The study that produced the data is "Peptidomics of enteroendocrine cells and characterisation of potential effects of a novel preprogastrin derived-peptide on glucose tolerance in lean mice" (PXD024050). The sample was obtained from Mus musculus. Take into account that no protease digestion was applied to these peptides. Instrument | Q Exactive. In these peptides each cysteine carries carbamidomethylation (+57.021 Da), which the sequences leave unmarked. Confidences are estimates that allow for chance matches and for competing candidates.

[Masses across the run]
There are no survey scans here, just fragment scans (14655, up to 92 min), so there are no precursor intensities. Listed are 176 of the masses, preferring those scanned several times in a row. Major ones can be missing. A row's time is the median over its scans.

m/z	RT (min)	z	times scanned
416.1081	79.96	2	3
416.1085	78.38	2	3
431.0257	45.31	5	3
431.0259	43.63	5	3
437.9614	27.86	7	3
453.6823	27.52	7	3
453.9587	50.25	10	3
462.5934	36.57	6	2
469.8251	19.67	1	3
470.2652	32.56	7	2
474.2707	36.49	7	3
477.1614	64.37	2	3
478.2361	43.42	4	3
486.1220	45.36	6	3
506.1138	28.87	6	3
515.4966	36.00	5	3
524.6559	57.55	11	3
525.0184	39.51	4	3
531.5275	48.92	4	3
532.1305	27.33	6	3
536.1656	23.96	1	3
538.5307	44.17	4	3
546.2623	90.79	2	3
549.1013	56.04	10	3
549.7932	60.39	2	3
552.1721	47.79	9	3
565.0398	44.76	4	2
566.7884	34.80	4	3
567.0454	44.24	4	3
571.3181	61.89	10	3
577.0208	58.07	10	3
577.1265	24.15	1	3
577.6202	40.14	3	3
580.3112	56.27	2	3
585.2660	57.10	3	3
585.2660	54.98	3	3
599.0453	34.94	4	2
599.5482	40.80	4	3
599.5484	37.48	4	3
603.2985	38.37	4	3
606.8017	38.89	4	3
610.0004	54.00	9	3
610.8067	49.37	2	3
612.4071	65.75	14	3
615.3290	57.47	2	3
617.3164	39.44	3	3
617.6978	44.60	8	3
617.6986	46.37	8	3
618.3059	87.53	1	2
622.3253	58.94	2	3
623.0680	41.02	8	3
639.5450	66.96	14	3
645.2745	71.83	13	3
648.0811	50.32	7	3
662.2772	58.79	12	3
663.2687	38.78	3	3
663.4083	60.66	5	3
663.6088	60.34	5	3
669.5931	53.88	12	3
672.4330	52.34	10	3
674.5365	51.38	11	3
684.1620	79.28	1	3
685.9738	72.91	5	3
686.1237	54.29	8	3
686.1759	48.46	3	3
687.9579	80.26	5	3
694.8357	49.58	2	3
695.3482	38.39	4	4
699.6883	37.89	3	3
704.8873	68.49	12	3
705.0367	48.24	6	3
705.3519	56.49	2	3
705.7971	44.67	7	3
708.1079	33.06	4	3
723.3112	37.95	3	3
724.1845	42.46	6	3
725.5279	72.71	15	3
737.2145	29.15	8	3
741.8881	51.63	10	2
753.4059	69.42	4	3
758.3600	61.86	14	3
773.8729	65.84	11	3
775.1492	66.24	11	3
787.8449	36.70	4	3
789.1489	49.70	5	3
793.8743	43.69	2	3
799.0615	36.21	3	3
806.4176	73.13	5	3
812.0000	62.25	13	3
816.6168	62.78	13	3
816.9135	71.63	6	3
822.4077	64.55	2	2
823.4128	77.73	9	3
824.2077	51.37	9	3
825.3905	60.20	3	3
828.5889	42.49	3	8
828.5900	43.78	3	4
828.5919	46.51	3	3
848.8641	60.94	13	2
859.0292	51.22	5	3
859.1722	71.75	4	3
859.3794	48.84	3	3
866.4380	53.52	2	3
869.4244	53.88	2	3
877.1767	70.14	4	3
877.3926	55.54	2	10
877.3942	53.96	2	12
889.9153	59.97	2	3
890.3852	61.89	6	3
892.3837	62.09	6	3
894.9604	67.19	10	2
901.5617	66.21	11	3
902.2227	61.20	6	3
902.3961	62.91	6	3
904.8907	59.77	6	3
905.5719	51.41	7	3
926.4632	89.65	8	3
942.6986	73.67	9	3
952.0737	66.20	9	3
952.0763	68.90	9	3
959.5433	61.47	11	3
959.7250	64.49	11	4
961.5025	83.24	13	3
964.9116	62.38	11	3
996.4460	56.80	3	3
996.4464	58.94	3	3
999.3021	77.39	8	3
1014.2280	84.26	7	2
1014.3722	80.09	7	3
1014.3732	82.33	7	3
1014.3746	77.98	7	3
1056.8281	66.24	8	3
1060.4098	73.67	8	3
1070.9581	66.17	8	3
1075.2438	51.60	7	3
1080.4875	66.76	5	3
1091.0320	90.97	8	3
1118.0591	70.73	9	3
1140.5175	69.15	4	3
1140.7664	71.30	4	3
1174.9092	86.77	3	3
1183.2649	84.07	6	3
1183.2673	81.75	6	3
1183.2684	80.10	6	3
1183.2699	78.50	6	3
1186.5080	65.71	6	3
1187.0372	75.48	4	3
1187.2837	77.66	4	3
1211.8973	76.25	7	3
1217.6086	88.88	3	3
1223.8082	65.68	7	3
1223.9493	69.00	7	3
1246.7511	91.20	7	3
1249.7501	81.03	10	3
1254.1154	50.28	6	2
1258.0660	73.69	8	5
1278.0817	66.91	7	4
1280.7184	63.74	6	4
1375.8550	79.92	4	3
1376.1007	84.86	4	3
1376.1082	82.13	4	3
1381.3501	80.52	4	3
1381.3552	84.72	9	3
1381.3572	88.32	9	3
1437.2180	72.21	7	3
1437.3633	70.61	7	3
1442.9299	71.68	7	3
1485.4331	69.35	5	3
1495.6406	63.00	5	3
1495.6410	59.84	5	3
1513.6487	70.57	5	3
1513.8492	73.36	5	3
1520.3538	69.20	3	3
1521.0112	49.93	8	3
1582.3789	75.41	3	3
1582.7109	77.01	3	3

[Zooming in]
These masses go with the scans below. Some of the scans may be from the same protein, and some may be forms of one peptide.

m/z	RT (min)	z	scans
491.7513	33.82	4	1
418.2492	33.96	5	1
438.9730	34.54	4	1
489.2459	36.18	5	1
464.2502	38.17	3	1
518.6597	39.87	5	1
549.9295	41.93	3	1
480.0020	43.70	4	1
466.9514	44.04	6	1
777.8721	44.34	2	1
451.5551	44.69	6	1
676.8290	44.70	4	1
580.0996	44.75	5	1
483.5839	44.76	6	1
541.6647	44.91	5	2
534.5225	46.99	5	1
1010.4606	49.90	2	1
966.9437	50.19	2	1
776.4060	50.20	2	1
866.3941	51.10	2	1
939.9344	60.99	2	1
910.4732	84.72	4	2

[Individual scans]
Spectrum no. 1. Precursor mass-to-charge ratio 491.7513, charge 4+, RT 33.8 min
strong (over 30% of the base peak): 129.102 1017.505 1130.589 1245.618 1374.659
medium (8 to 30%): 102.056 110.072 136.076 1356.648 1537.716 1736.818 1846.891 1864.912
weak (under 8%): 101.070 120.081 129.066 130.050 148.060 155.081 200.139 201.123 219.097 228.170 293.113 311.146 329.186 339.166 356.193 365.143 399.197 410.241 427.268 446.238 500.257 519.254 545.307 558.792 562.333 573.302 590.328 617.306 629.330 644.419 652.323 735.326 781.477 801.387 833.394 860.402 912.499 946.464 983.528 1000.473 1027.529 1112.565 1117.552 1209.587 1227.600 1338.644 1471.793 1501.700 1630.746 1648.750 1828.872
Proposed sequence: VKAQYEDIAQRSRAEAE
Match confidence: very high
Fragment assignments: 1245.618 y11 | 1130.589 y10 | 1017.505 y9 | 1374.659 y12 | 1864.912 y16 | 1356.648 y12-H2O | 136.076 imm(Y) | 1537.716 y13 | 1846.891 y16-H2O | 1736.818 y15 | 102.056 imm(E) | 1227.600 y11-H2O | 1648.750 y14-NH3 | 130.050 y1-H2O | 946.464 y8 | 833.394 y14(2+) | 148.060 y1 | 590.328 b5 | 1000.473 y9-NH3 | 573.302 b5-NH3 | 200.139 internal KA | 228.170 b2 | 562.333 a5 | 500.257 y9-H2O(2+) | 219.097 y2 | 860.402 y15-NH3(2+) | 410.241 b4-NH3 | 101.070 imm(Q) | 801.387 y7-NH3 | 293.113 internal YE | 427.268 b4

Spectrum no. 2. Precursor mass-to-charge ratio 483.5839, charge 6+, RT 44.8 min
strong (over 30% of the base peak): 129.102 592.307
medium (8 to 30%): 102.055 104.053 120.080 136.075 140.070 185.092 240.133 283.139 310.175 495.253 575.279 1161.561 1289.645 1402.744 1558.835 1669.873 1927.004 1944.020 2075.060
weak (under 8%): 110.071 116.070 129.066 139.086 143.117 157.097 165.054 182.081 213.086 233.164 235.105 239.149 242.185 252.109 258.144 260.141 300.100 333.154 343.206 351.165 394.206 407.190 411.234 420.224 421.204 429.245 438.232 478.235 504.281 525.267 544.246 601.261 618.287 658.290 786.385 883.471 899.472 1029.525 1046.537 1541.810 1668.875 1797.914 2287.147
Proposed sequence: ETMKEQGVLKDFLKNHKYDPGQKY
Match confidence: low
Fragment assignments: 592.307 y5 | 136.075 imm(Y) | 104.053 imm(M) | 120.080 imm(F) | 283.139 internal PGQ | 310.175 y2 | 102.055 a1 | 575.279 y5-NH3 | 495.253 y4 | 182.081 y1 | 411.234 internal PGQK | 2287.147 b19-H2O | 110.071 imm(H) | 421.204 y3-NH3 | 213.086 b2-H2O | 601.261 b5-H2O | 420.224 y3-H2O | 438.232 y3 | 504.281 internal LKDF | 407.190 internal KYD | 544.246 internal HKYD

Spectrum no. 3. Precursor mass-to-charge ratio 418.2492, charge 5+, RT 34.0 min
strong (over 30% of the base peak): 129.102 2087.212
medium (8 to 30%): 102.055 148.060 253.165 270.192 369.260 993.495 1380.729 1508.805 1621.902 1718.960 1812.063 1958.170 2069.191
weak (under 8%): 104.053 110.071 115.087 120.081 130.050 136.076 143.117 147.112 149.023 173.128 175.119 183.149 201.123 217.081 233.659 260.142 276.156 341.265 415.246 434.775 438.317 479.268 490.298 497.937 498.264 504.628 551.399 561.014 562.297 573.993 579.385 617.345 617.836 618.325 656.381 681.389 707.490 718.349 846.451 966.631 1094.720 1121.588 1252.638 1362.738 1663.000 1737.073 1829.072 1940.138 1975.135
Proposed sequence: IRVPLKKMKSIRETMKE
Match confidence: very high
Fragment assignments: 2087.212 prec | 369.260 b3 | 1508.805 y12 | 270.192 b2 | 1718.960 y14 | 253.165 b2-NH3 | 1621.902 y13 | 148.060 y1 | 1812.063 b15 | 1380.729 y11 | 993.495 y8 | 102.055 imm(E) | 1940.138 b16 | 1094.720 b9 | 1252.638 y10 | 130.050 y1-H2O | 707.490 b6 | 1663.000 b14-H2O | 1121.588 y9 | 341.265 a3 | 104.053 imm(M) | 966.631 b8 | 561.014 b14(3+) | 276.156 y2 | 233.659 b4(2+)

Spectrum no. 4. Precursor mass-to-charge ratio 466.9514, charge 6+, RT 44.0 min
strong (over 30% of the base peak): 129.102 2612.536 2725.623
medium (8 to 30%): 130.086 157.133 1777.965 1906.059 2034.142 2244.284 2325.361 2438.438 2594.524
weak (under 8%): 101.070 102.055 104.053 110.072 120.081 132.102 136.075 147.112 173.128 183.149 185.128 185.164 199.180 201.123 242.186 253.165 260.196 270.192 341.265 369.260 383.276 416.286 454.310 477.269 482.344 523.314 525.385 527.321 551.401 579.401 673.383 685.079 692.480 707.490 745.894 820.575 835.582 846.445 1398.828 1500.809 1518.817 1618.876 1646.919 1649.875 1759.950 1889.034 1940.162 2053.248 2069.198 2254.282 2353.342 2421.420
Proposed sequence: ALIRVPLKKMKSIRETMKEQGVLK
Match confidence: very high
Fragment assignments: 2612.536 y22 | 2725.623 y23 | 129.102 y1-H2O | 157.133 a2 | 1906.059 y16 | 2244.284 y19 | 2438.438 b21 | 1777.965 y15 | 2325.361 y20-H2O | 2594.524 y22-H2O | 2034.142 y17 | 130.086 y1-NH3 | 147.112 y1 | 1518.817 y13 | 454.310 b4 | 260.196 y2 | 185.128 b2 | 1646.919 y14 | 673.383 y6 | 416.286 y4 | 102.055 imm(E) | 369.260 internal IRV | 270.192 internal IR | 1889.034 y16-NH3 | 527.321 y5-NH3 | 383.276 internal LIR | 104.053 imm(M) | 242.186 y2-H2O | 1398.828 prec(2+) | 173.128 internal SI-CO | 482.344 internal LIRV | 1500.809 y13-H2O | 201.123 internal SI | 101.070 imm(Q) | 1759.950 y15-H2O

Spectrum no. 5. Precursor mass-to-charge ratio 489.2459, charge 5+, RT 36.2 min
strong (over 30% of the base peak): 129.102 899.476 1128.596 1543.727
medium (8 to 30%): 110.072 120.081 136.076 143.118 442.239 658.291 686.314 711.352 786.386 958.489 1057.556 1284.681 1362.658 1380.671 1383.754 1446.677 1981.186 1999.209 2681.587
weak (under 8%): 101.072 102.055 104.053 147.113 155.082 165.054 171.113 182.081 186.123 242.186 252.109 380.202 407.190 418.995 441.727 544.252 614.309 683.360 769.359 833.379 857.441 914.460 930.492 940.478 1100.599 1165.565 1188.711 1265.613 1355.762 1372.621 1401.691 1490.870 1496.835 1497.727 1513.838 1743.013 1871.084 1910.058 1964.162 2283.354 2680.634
Proposed sequence: LKNHKYDPGQKYHFGKFGDY
Match confidence: high
Fragment assignments: 1543.727 y13 | 899.476 b7 | 136.076 imm(Y) | 120.081 imm(F) | 1446.677 y12 | 686.314 y6 | 110.072 imm(H) | 711.352 internal PGQKYH | 182.081 y1 | 833.379 y7 | 101.072 imm(Q) | 1372.621 y11-NH3 | 441.727 b7-NH3(2+) | 544.252 internal HKYD | 242.186 b2 | 380.202 internal KNH | 407.190 internal KYD

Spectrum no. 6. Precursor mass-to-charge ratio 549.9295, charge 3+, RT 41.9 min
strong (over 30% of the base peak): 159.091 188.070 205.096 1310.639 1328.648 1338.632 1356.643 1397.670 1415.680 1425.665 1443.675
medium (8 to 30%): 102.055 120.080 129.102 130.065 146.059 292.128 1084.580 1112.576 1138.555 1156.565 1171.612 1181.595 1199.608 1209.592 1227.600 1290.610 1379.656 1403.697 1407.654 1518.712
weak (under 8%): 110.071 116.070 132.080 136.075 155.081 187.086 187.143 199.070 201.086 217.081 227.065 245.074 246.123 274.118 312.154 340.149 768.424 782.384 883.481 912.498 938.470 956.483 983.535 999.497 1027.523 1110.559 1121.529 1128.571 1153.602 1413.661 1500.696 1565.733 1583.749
Proposed sequence: EDIAQRSRAEAESW
Match confidence: very high
Fragment assignments: 1356.643 b12 | 1425.665 b13-H2O | 1338.632 b12-H2O | 1443.675 b13 | 1415.680 a13 | 1328.648 a12 | 205.096 y1 | 159.091 imm(W) | 1199.608 a11 | 1138.555 b10-H2O | 292.128 y2 | 1156.565 b10 | 1209.592 b11-H2O | 1227.600 b11 | 1403.697 y12 | 1290.610 y11 | 1518.712 y13 | 102.055 a1 | 1128.571 a10 | 245.074 b2 | 956.483 b8 | 187.086 y1-H2O | 938.470 b8-H2O | 274.118 y2-H2O | 201.086 internal AE | 227.065 b2-H2O | 340.149 b3-H2O | 1027.523 b9 | 217.081 a2

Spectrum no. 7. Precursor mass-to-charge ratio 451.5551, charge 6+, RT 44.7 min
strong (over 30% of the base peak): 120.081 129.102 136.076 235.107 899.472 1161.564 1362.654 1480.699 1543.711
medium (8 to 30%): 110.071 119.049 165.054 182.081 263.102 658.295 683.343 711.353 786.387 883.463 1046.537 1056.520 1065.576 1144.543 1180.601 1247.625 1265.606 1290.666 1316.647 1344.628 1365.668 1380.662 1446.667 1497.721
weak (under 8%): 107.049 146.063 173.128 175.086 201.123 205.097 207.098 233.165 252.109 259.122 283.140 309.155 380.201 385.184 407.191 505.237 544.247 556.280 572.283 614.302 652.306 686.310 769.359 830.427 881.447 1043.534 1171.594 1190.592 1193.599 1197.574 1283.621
Compared with scan 5, the neutral mass is about 262.09 Da heavier. The peaks in common include scan 5's y1, y6, y12 and y13. Shifted by that mass: that scan's b7 to 1161.564 (b9 here).
Proposed sequence: DFLKNHKYDPGQKYHFGKFGDY
Match confidence: high
Fragment assignments: 136.076 imm(Y) | 120.081 imm(F) | 1543.711 y13 | 235.107 a2 | 1161.564 b9 | 1046.537 b8 | 711.353 internal PGQKYH | 786.387 b13(2+) | 110.071 imm(H) | 1144.543 b9-NH3 | 182.081 y1 | 263.102 b2 | 883.463 b7 | 1446.667 y12 | 686.310 y6 | 205.097 internal FG | 407.191 internal KYD | 380.201 internal KNH | 572.283 b9-H2O(2+) | 544.247 internal HKYD | 283.140 internal PGQ | 252.109 internal NH

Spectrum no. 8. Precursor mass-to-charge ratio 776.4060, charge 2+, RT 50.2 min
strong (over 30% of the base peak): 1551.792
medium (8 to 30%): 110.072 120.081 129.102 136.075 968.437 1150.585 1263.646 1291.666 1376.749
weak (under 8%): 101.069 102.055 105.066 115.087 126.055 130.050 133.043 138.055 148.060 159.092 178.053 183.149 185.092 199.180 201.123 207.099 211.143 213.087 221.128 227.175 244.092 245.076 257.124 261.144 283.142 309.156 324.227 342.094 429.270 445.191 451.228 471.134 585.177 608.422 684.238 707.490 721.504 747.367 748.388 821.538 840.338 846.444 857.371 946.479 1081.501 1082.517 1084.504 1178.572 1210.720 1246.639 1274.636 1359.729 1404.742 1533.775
Proposed sequence: (-17.03)-QDDENVRKPLLIE
Match confidence: very high
Fragment assignments: 1551.792 prec | 1376.749 a12 | 1291.666 b11 | 968.437 b8 | 1150.585 a10 | 1404.742 b12 | 1178.572 b10 | 102.055 imm(E) | 840.338 b7 | 101.069 imm(Q) | 1274.636 b11-NH3 | 261.144 y2 | 684.238 b6 | 1210.720 y10 | 342.094 b3 | 148.060 y1 | 585.177 b5 | 471.134 b4 | 130.050 y1-H2O

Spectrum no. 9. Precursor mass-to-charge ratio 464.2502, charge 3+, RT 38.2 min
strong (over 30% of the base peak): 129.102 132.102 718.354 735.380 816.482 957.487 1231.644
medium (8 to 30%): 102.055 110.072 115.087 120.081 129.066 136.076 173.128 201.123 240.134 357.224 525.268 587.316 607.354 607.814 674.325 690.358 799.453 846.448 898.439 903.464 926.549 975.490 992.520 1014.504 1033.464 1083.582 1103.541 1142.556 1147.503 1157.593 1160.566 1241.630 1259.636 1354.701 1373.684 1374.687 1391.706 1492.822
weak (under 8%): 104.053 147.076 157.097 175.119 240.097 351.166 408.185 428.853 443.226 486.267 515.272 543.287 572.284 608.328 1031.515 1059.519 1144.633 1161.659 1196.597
Proposed sequence: SIRETMKEQGVL
Match confidence: very high
Fragment assignments: 132.102 y1 | 1231.644 a11 | 718.354 b6 | 957.487 b8-H2O | 173.128 a2 | 846.448 b7 | 1160.566 b10 | 1142.556 b10-H2O | 975.490 b8 | 1241.630 b11-H2O | 1103.541 b9 | 690.358 a6 | 587.316 b5 | 201.123 b2 | 102.055 imm(E) | 357.224 b3 | 1259.636 b11 | 104.053 imm(M) | 443.226 internal KEQG | 486.267 b4 | 351.166 b6-NH3(2+)

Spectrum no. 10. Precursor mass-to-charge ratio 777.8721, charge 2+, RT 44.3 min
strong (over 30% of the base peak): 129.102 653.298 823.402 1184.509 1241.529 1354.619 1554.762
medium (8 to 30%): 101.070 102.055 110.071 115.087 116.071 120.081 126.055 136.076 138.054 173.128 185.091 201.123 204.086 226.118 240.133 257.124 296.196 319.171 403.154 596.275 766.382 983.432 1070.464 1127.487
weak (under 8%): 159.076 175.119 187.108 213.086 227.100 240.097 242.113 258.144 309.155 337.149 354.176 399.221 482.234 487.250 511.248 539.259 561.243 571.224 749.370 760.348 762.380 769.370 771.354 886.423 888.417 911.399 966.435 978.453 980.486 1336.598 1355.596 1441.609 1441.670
Proposed sequence: ISIGGGSCGIGGGYGSR
Match confidence: very high
Fragment assignments: 1241.529 y14 | 653.298 y7 | 823.402 y9 | 1354.619 y15 | 1184.509 y13 | 201.123 b2 | 983.432 y10 | 136.076 imm(Y) | 1127.487 y12 | 173.128 a2 | 1070.464 y11 | 596.275 y6 | 766.382 y8 | 319.171 y3 | 296.196 b3-H2O | 240.133 internal SIG-H2O | 1336.598 y15-H2O | 175.119 y1 | 539.259 y5 | 482.234 y4 | 258.144 internal SIG

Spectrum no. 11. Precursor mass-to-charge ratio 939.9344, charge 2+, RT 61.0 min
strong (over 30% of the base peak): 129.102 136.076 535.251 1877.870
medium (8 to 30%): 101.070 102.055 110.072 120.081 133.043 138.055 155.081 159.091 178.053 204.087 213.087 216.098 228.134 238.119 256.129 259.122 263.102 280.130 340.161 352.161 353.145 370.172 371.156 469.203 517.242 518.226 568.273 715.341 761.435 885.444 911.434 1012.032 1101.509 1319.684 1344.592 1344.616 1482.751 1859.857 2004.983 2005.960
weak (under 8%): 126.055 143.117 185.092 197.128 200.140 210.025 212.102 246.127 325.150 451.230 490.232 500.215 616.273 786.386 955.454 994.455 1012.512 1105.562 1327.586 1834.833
Proposed sequence: VPNQEFGLSENEPGTNF
Match confidence: high
Fragment assignments: 535.251 y5 | 120.081 imm(F) | 1344.616 b12 | 370.172 internal PGTN | 256.129 internal PGT | 517.242 y5-H2O | 280.130 y2 | 518.226 y5-NH3 | 263.102 y2-NH3 | 102.055 imm(E) | 469.203 internal PNQE | 340.161 internal PNQ | 885.444 b8 | 238.119 internal PGT-H2O | 568.273 b5 | 715.341 b6 | 101.070 imm(Q) | 1327.586 b12-NH3 | 616.273 internal PNQEF | 955.454 b9-NH3 | 197.128 b2

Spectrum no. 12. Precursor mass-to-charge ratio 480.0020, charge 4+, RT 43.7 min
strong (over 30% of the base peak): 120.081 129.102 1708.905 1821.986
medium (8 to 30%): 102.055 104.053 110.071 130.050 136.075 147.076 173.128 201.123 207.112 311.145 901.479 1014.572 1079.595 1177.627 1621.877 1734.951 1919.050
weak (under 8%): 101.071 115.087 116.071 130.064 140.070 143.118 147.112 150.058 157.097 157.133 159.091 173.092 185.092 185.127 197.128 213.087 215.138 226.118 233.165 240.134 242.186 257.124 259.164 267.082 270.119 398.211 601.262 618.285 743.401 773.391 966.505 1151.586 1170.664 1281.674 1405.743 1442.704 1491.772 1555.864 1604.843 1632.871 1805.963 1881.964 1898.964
Proposed sequence: ETMKEQGVLKDFLKNH
Match confidence: high
Fragment assignments: 120.081 imm(F) | 110.071 imm(H) | 104.053 imm(M) | 102.055 a1 | 1014.572 y8 | 901.479 y7 | 773.391 y6 | 101.071 imm(Q) | 1170.664 y10 | 1555.864 y13 | 398.211 y3 | 270.119 y2 | 1281.674 y11-NH3 | 601.262 b5-H2O | 213.087 b2-H2O

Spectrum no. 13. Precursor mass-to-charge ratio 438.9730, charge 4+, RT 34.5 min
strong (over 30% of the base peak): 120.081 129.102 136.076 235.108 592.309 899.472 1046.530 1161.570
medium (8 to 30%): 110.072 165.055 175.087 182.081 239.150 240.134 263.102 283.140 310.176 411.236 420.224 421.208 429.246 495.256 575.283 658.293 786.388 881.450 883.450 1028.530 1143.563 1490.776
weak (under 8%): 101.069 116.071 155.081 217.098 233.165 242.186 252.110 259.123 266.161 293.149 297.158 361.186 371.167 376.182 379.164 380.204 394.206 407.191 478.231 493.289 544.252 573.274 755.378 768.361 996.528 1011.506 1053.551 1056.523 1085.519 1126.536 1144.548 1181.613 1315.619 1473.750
Compared with scan 7, this peptide measures about 951.42 Da lighter. Recurring here: scan 7's b2, b8, b9 and y1. Moved by the same mass: that scan's y12 to 495.256 (y4 here).
Proposed sequence: DFLKNHKYDPGQKY
Match confidence: very high
Fragment assignments: 235.108 a2 | 592.309 y5 | 120.081 imm(F) | 136.076 imm(Y) | 1161.570 b9 | 1046.530 b8 | 310.176 y2 | 283.140 internal PGQ | 263.102 b2 | 1143.563 b9-H2O | 495.256 y4 | 1028.530 b8-H2O | 575.283 y5-NH3 | 421.208 y3-NH3 | 182.081 y1 | 1490.776 y12 | 411.236 internal PGQK | 420.224 y3-H2O | 110.072 imm(H) | 1473.750 y12-NH3 | 252.110 internal NH | 380.204 internal KNH | 407.191 internal KYD | 478.231 y4-NH3 | 544.252 internal HKYD | 1144.548 b9-NH3 | 155.081 internal PG | 755.378 b6 | 242.186 internal LK | 376.182 b3 | 493.289 internal LKNH | 266.161 internal HK | 293.149 y2-NH3

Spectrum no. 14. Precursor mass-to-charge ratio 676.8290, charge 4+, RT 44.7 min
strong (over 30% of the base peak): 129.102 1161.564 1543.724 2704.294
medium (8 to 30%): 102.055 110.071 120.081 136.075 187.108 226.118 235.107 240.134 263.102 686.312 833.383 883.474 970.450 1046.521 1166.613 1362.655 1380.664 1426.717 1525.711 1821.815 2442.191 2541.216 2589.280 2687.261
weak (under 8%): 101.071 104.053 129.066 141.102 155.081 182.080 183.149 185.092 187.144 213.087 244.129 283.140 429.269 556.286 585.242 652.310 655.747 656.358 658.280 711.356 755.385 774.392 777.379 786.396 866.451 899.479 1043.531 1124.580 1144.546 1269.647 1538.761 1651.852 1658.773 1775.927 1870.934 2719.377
The same neutral mass as scan 7, at another charge and at about the same time. Recurring here: that scan's b2, b7, b8, b9, b13(2+), y1, y6 and y13.
Proposed sequence: DFLKNHKYDPGQKYHFGKFGDY
Match confidence: very high
Fragment assignments: 1543.724 y13 | 2704.294 prec | 1161.564 b9 | 235.107 a2 | 883.474 b7 | 120.081 imm(F) | 1046.521 b8 | 136.075 imm(Y) | 2442.191 y20 | 263.102 b2 | 970.450 y8 | 2589.280 y21 | 833.383 y7 | 1525.711 y13-H2O | 686.312 y6 | 110.071 imm(H) | 1821.815 y15 | 711.356 internal PGQKYH | 101.071 imm(Q) | 1144.546 b9-NH3 | 213.087 internal DP | 786.396 b13(2+) | 755.385 b6 | 1658.773 y14 | 244.129 b4-NH3(2+) | 155.081 internal PG | 182.080 y1 | 866.451 b7-NH3 | 185.092 internal DP-CO | 283.140 internal PGQ

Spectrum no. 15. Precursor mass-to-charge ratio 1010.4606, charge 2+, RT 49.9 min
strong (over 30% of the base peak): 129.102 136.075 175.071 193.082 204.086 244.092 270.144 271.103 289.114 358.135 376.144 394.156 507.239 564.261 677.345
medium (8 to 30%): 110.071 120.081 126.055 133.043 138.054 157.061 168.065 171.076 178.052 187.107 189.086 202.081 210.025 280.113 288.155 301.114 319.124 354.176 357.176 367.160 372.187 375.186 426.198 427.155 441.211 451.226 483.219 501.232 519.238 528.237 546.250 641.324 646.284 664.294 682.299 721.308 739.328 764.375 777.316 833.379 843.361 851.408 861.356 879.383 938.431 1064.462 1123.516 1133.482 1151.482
Proposed sequence: STVSSGYGSAGGASSSLGLGGSSS
Match confidence: very high
Fragment assignments: 564.261 y7 | 394.156 y5 | 270.144 b3-H2O | 376.144 y5-H2O | 175.071 y2-H2O | 193.082 y2 | 507.239 y6 | 136.075 imm(Y) | 289.114 internal GGSS | 677.345 y8 | 1064.462 b13-H2O | 664.294 b7-H2O | 546.250 y7-H2O | 764.375 y9 | 879.383 b10-H2O | 202.081 internal GGS | 189.086 b2 | 357.176 b4-H2O | 938.431 y11 | 171.076 b2-H2O | 739.328 b8 | 319.124 y4-H2O | 1123.516 y14 | 280.113 y3 | 519.238 b6 | 721.308 b8-H2O | 501.232 b6-H2O | 375.186 b4 | 288.155 b3 | 682.299 b7 | 1151.482 b14-H2O | 187.107 internal VS | 851.408 y10

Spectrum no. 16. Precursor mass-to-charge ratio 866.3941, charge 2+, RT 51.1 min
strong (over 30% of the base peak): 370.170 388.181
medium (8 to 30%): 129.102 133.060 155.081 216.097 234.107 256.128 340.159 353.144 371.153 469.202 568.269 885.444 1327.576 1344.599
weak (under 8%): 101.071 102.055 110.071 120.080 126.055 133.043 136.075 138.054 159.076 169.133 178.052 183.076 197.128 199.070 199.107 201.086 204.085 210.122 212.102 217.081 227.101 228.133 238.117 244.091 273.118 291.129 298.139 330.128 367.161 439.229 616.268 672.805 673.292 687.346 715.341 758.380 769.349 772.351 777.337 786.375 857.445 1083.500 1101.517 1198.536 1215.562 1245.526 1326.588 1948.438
Against scan 11, this peptide measures about 147.08 Da lighter. The peaks in common include scan 11's b2, b5, b6, b8 and b12. Moved by the same mass: scan 11's y5 to 388.181 (y4 here).
Proposed sequence: VPNQEFGLSENEPGTN
Match confidence: very high
Fragment assignments: 388.181 y4 | 370.170 y4-H2O | 256.128 internal PGT | 371.153 y4-NH3 | 1344.599 b12 | 234.107 y2 | 155.081 internal PG | 469.202 internal PNQE | 133.060 y1 | 885.444 b8 | 568.269 b5 | 216.097 y2-H2O | 1327.576 b12-NH3 | 340.159 internal PNQ | 616.268 internal PNQEF | 212.102 internal PN | 715.341 b6 | 120.080 imm(F) | 273.118 y3-H2O | 102.055 imm(E) | 1215.562 b11 | 227.101 internal EP | 217.081 y2-NH3 | 291.129 y3 | 169.133 a2 | 1101.517 b10 | 197.128 b2 | 857.445 a8 | 439.229 b4 | 238.117 internal PGT-H2O | 159.076 internal GT | 687.346 a6 | 199.107 internal EP-CO | 101.071 imm(Q) | 244.091 internal EN | 1083.500 b10-H2O | 1326.588 b12-H2O | 673.292 internal PNQEFG | 1198.536 b11-NH3

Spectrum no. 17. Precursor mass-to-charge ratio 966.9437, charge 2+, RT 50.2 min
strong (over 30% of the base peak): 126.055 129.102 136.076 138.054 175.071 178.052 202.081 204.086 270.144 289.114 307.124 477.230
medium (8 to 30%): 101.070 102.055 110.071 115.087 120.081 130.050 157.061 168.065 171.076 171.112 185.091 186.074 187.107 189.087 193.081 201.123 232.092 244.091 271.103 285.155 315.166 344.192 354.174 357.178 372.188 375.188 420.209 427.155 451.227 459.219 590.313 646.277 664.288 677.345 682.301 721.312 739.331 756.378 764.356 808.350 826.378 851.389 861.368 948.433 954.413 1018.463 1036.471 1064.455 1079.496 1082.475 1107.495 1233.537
Against scan 15, this peptide measures about 87.03 Da lighter. Recurring here: scan 15's b2, b4, b7, b8 and y2. Moved by the same mass: that scan's y5 to 307.124 (y4 here), y6 to 420.209 (y5 here), y7 to 477.230 (y6 here), y8 to 590.313 (y7 here), y9 to 677.345 (y8 here).
Proposed sequence: STVSSGYGSAGGASSSLGLGGSS
Match confidence: very high
Fragment assignments: 289.114 y4-H2O | 477.230 y6 | 270.144 b3-H2O | 175.071 y2-H2O | 136.076 imm(Y) | 202.081 internal GGS | 307.124 y4 | 193.081 y2 | 459.219 y6-H2O | 171.076 b2-H2O | 590.313 y7 | 201.123 internal TV | 232.092 y3-H2O | 420.209 y5 | 171.112 internal LG | 677.345 y8 | 189.087 b2 | 1064.455 b13-H2O | 664.288 b7-H2O | 375.188 b4 | 721.312 b8-H2O | 187.107 internal VS | 682.301 b7 | 739.331 b8 | 954.413 b11 | 808.350 b9-H2O | 357.178 b4-H2O | 285.155 internal GLGG | 1082.475 b13 | 315.166 internal LGGS

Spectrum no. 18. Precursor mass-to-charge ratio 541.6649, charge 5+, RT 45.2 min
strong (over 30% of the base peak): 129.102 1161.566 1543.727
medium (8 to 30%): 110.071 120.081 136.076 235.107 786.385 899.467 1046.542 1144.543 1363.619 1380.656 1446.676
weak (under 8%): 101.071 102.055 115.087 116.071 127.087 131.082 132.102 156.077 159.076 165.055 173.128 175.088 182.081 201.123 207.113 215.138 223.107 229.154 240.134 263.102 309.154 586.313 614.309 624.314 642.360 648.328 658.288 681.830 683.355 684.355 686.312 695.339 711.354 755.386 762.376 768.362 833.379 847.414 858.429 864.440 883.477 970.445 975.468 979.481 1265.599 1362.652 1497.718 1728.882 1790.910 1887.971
Same neutral mass as scan 7, in a different charge state. Shared peaks include scan 7's b2, b7, b8, b9, y1, y6, y12 and y13.
Proposed sequence: DFLKNHKYDPGQKYHFGKFGDY
Match confidence: very high
Fragment assignments: 1543.727 y13 | 1161.566 b9 | 120.081 imm(F) | 235.107 a2 | 136.076 imm(Y) | 1446.676 y12 | 1046.542 b8 | 110.071 imm(H) | 1144.543 b9-NH3 | 686.312 y6 | 711.354 internal PGQKYH | 263.102 b2 | 970.445 y8 | 182.081 y1 | 833.379 y7 | 883.477 b7 | 755.386 b6 | 975.468 y16(2+) | 101.071 imm(Q) | 695.339 y11(2+)

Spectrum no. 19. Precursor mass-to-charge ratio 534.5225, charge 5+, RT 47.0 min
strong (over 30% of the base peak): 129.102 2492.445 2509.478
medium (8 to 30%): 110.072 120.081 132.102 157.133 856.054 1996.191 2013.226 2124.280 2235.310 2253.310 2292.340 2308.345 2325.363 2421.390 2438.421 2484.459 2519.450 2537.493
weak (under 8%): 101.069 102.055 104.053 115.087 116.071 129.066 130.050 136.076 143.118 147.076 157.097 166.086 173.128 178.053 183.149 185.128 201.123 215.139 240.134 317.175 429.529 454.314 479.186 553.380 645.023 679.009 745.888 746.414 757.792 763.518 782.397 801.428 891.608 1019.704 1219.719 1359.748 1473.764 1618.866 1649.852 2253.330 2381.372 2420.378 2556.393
Against scan 4, the neutral mass is about 128.09 Da lighter. Shared peaks include that scan's b2, b4 and b21. Shifted by that mass: scan 4's y2 to 132.102 (y1 here), y15 to 1649.852 (y14 here), y22 to 2484.459 (y21 here).
Proposed sequence: ALIRVPLKKMKSIRETMKEQGVL
Match confidence: very high
Fragment assignments: 2509.478 a22 | 2421.390 b21-NH3 | 2519.450 b22-H2O | 2438.421 b21 | 132.102 y1 | 1996.191 b17 | 2484.459 y21 | 2124.280 b18 | 2235.310 b19-H2O | 2537.493 b22 | 157.133 a2 | 2253.330 b19 | 102.055 imm(E) | 1219.719 b21(2+) | 891.608 b8 | 1019.704 b9 | 185.128 b2 | 2381.372 b20 | 763.518 b7 | 1649.852 y14 | 2420.378 b21-H2O | 104.053 imm(M) | 553.380 b5 | 454.314 b4

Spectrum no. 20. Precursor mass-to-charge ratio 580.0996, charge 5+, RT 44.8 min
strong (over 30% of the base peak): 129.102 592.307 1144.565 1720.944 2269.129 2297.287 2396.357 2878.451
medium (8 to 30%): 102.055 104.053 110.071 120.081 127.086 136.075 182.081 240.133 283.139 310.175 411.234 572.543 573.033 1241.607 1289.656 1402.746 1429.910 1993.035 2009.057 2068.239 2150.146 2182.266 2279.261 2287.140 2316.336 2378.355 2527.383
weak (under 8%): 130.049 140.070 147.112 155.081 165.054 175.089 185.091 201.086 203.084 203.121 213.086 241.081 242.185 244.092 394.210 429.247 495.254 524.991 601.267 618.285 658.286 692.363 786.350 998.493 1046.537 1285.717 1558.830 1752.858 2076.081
Compared with scan 13, the neutral mass is about 1143.60 Da heavier. Recurring here: scan 13's y1, y2, y4 and y5.
Proposed sequence: ETMKEQGVLKDFLKNHKYDPGQKY
Match confidence: high
Fragment assignments: 592.307 y5 | 1144.565 b19-NH3(2+) | 136.075 imm(Y) | 2287.140 b19-H2O | 102.055 a1 | 104.053 imm(M) | 120.081 imm(F) | 283.139 internal PGQ | 411.234 internal PGQK | 2150.146 y18 | 1241.607 b11-H2O | 182.081 y1 | 310.175 y2 | 110.071 imm(H) | 2009.057 b17-H2O | 786.350 b7-H2O | 2076.081 y17-NH3 | 213.086 b2-H2O | 495.254 y4 | 601.267 b5-H2O | 998.493 y8 | 1752.858 y14

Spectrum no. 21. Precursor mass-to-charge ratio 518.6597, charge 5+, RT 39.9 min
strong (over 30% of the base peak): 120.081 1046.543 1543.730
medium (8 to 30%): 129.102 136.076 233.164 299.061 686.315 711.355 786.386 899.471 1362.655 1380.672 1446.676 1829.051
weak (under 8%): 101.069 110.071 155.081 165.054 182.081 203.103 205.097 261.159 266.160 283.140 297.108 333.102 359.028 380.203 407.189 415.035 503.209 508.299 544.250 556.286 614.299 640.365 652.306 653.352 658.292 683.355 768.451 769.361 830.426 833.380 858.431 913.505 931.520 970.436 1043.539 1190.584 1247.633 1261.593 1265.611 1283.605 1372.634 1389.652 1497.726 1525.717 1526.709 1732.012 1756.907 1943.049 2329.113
Compared with scan 14, the neutral mass is about 115.02 Da lighter. Shared peaks include that scan's y1, y6, y7, y8 and y13. Moved by the same mass: that scan's b6 to 640.365 (b5 here), b7 to 768.451 (b6 here), b9 to 1046.543 (b8 here).
Proposed sequence: FLKNHKYDPGQKYHFGKFGDY
Match confidence: very high
Fragment assignments: 1543.730 y13 | 1046.543 b8 | 120.081 imm(F) | 1446.676 y12 | 233.164 a2 | 136.076 imm(Y) | 711.355 internal PGQKYH | 686.315 y6 | 833.380 y7 | 182.081 y1 | 970.436 y8 | 1526.709 y13-NH3 | 2329.113 y19 | 110.071 imm(H) | 768.451 b6 | 1756.907 b14 | 1261.593 y10 | 261.159 b2 | 1372.634 y11-NH3 | 380.203 internal KNH | 155.081 internal PG | 1389.652 y11 | 283.140 internal PGQ | 544.250 internal HKYD | 407.189 internal KYD | 640.365 b5 | 266.160 internal HK | 205.097 internal FG | 931.520 b7 | 1525.717 y13-H2O | 508.299 internal KNHK | 297.108 y2 | 913.505 b7-H2O

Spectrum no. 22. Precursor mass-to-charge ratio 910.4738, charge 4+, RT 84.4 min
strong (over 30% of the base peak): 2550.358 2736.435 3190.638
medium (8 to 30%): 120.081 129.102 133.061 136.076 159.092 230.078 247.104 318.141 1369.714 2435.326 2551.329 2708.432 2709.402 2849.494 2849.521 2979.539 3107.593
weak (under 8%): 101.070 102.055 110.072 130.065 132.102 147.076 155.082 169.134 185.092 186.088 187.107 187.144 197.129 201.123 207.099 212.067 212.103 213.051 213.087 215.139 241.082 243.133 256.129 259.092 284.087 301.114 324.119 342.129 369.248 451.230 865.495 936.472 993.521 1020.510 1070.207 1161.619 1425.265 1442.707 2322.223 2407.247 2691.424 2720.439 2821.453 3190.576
Proposed sequence: no reliable match

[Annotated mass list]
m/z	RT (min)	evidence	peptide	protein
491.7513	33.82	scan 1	VKAQYEDIAQRSRAEAE	Krt6b (or a close relative)
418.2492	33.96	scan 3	IRVPLKKMKSIRETMKE	Pgc
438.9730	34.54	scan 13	DFLKNHKYDPGQKY	Pgc
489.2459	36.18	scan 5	LKNHKYDPGQKYHFGKFGDY	Pgc
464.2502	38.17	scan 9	SIRETMKEQGVL	Pgc
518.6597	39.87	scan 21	FLKNHKYDPGQKYHFGKFGDY	Pgc
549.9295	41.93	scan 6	EDIAQRSRAEAESW	Krt6b (or a close relative)
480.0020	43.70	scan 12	ETMKEQGVLKDFLKNH	Pgc
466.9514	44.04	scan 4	ALIRVPLKKMKSIRETMKEQGVLK	Pgc
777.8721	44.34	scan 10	ISIGGGSCGIGGGYGSR	Krt6b (or a close relative)
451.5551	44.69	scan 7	DFLKNHKYDPGQKYHFGKFGDY	Pgc
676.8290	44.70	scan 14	DFLKNHKYDPGQKYHFGKFGDY	Pgc
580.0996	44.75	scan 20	ETMKEQGVLKDFLKNHKYDPGQKY	Pgc
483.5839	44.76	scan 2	ETMKEQGVLKDFLKNHKYDPGQKY (uncertain)	Pgc, if the peptide is right
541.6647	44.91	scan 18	DFLKNHKYDPGQKYHFGKFGDY	Pgc
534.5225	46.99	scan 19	ALIRVPLKKMKSIRETMKEQGVL	Pgc
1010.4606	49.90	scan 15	STVSSGYGSAGGASSSLGLGGSSS	Krt6b (or a close relative)
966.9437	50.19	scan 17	STVSSGYGSAGGASSSLGLGGSS	Krt6b (or a close relative)
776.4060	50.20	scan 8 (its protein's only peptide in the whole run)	(-17.03)-QDDENVRKPLLIE	Pip (rests on one peptide)
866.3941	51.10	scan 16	VPNQEFGLSENEPGTN	Pgc
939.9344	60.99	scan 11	VPNQEFGLSENEPGTNF	Pgc
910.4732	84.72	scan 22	unknown	-

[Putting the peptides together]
- Scans 1, 6, 10, 15 and 17: 5 peptides of Keratin, type II cytoskeletal 6B (Krt6b, Q9Z331). These scans cover residues 68-84, 334-352 and 488-511 of its 562 residues. 3 of the peptides could also come from a close relative.
- Scans 3, 4, 5, 7, 9, 11, 12, 13, 14, 16, 18, 19, 20 and 21: 12 peptides of Gastricsin (Pgc, Q9D7R7). These scans cover residues 17-62 and 158-174 of its 392 residues. Scan 2 may belong here too.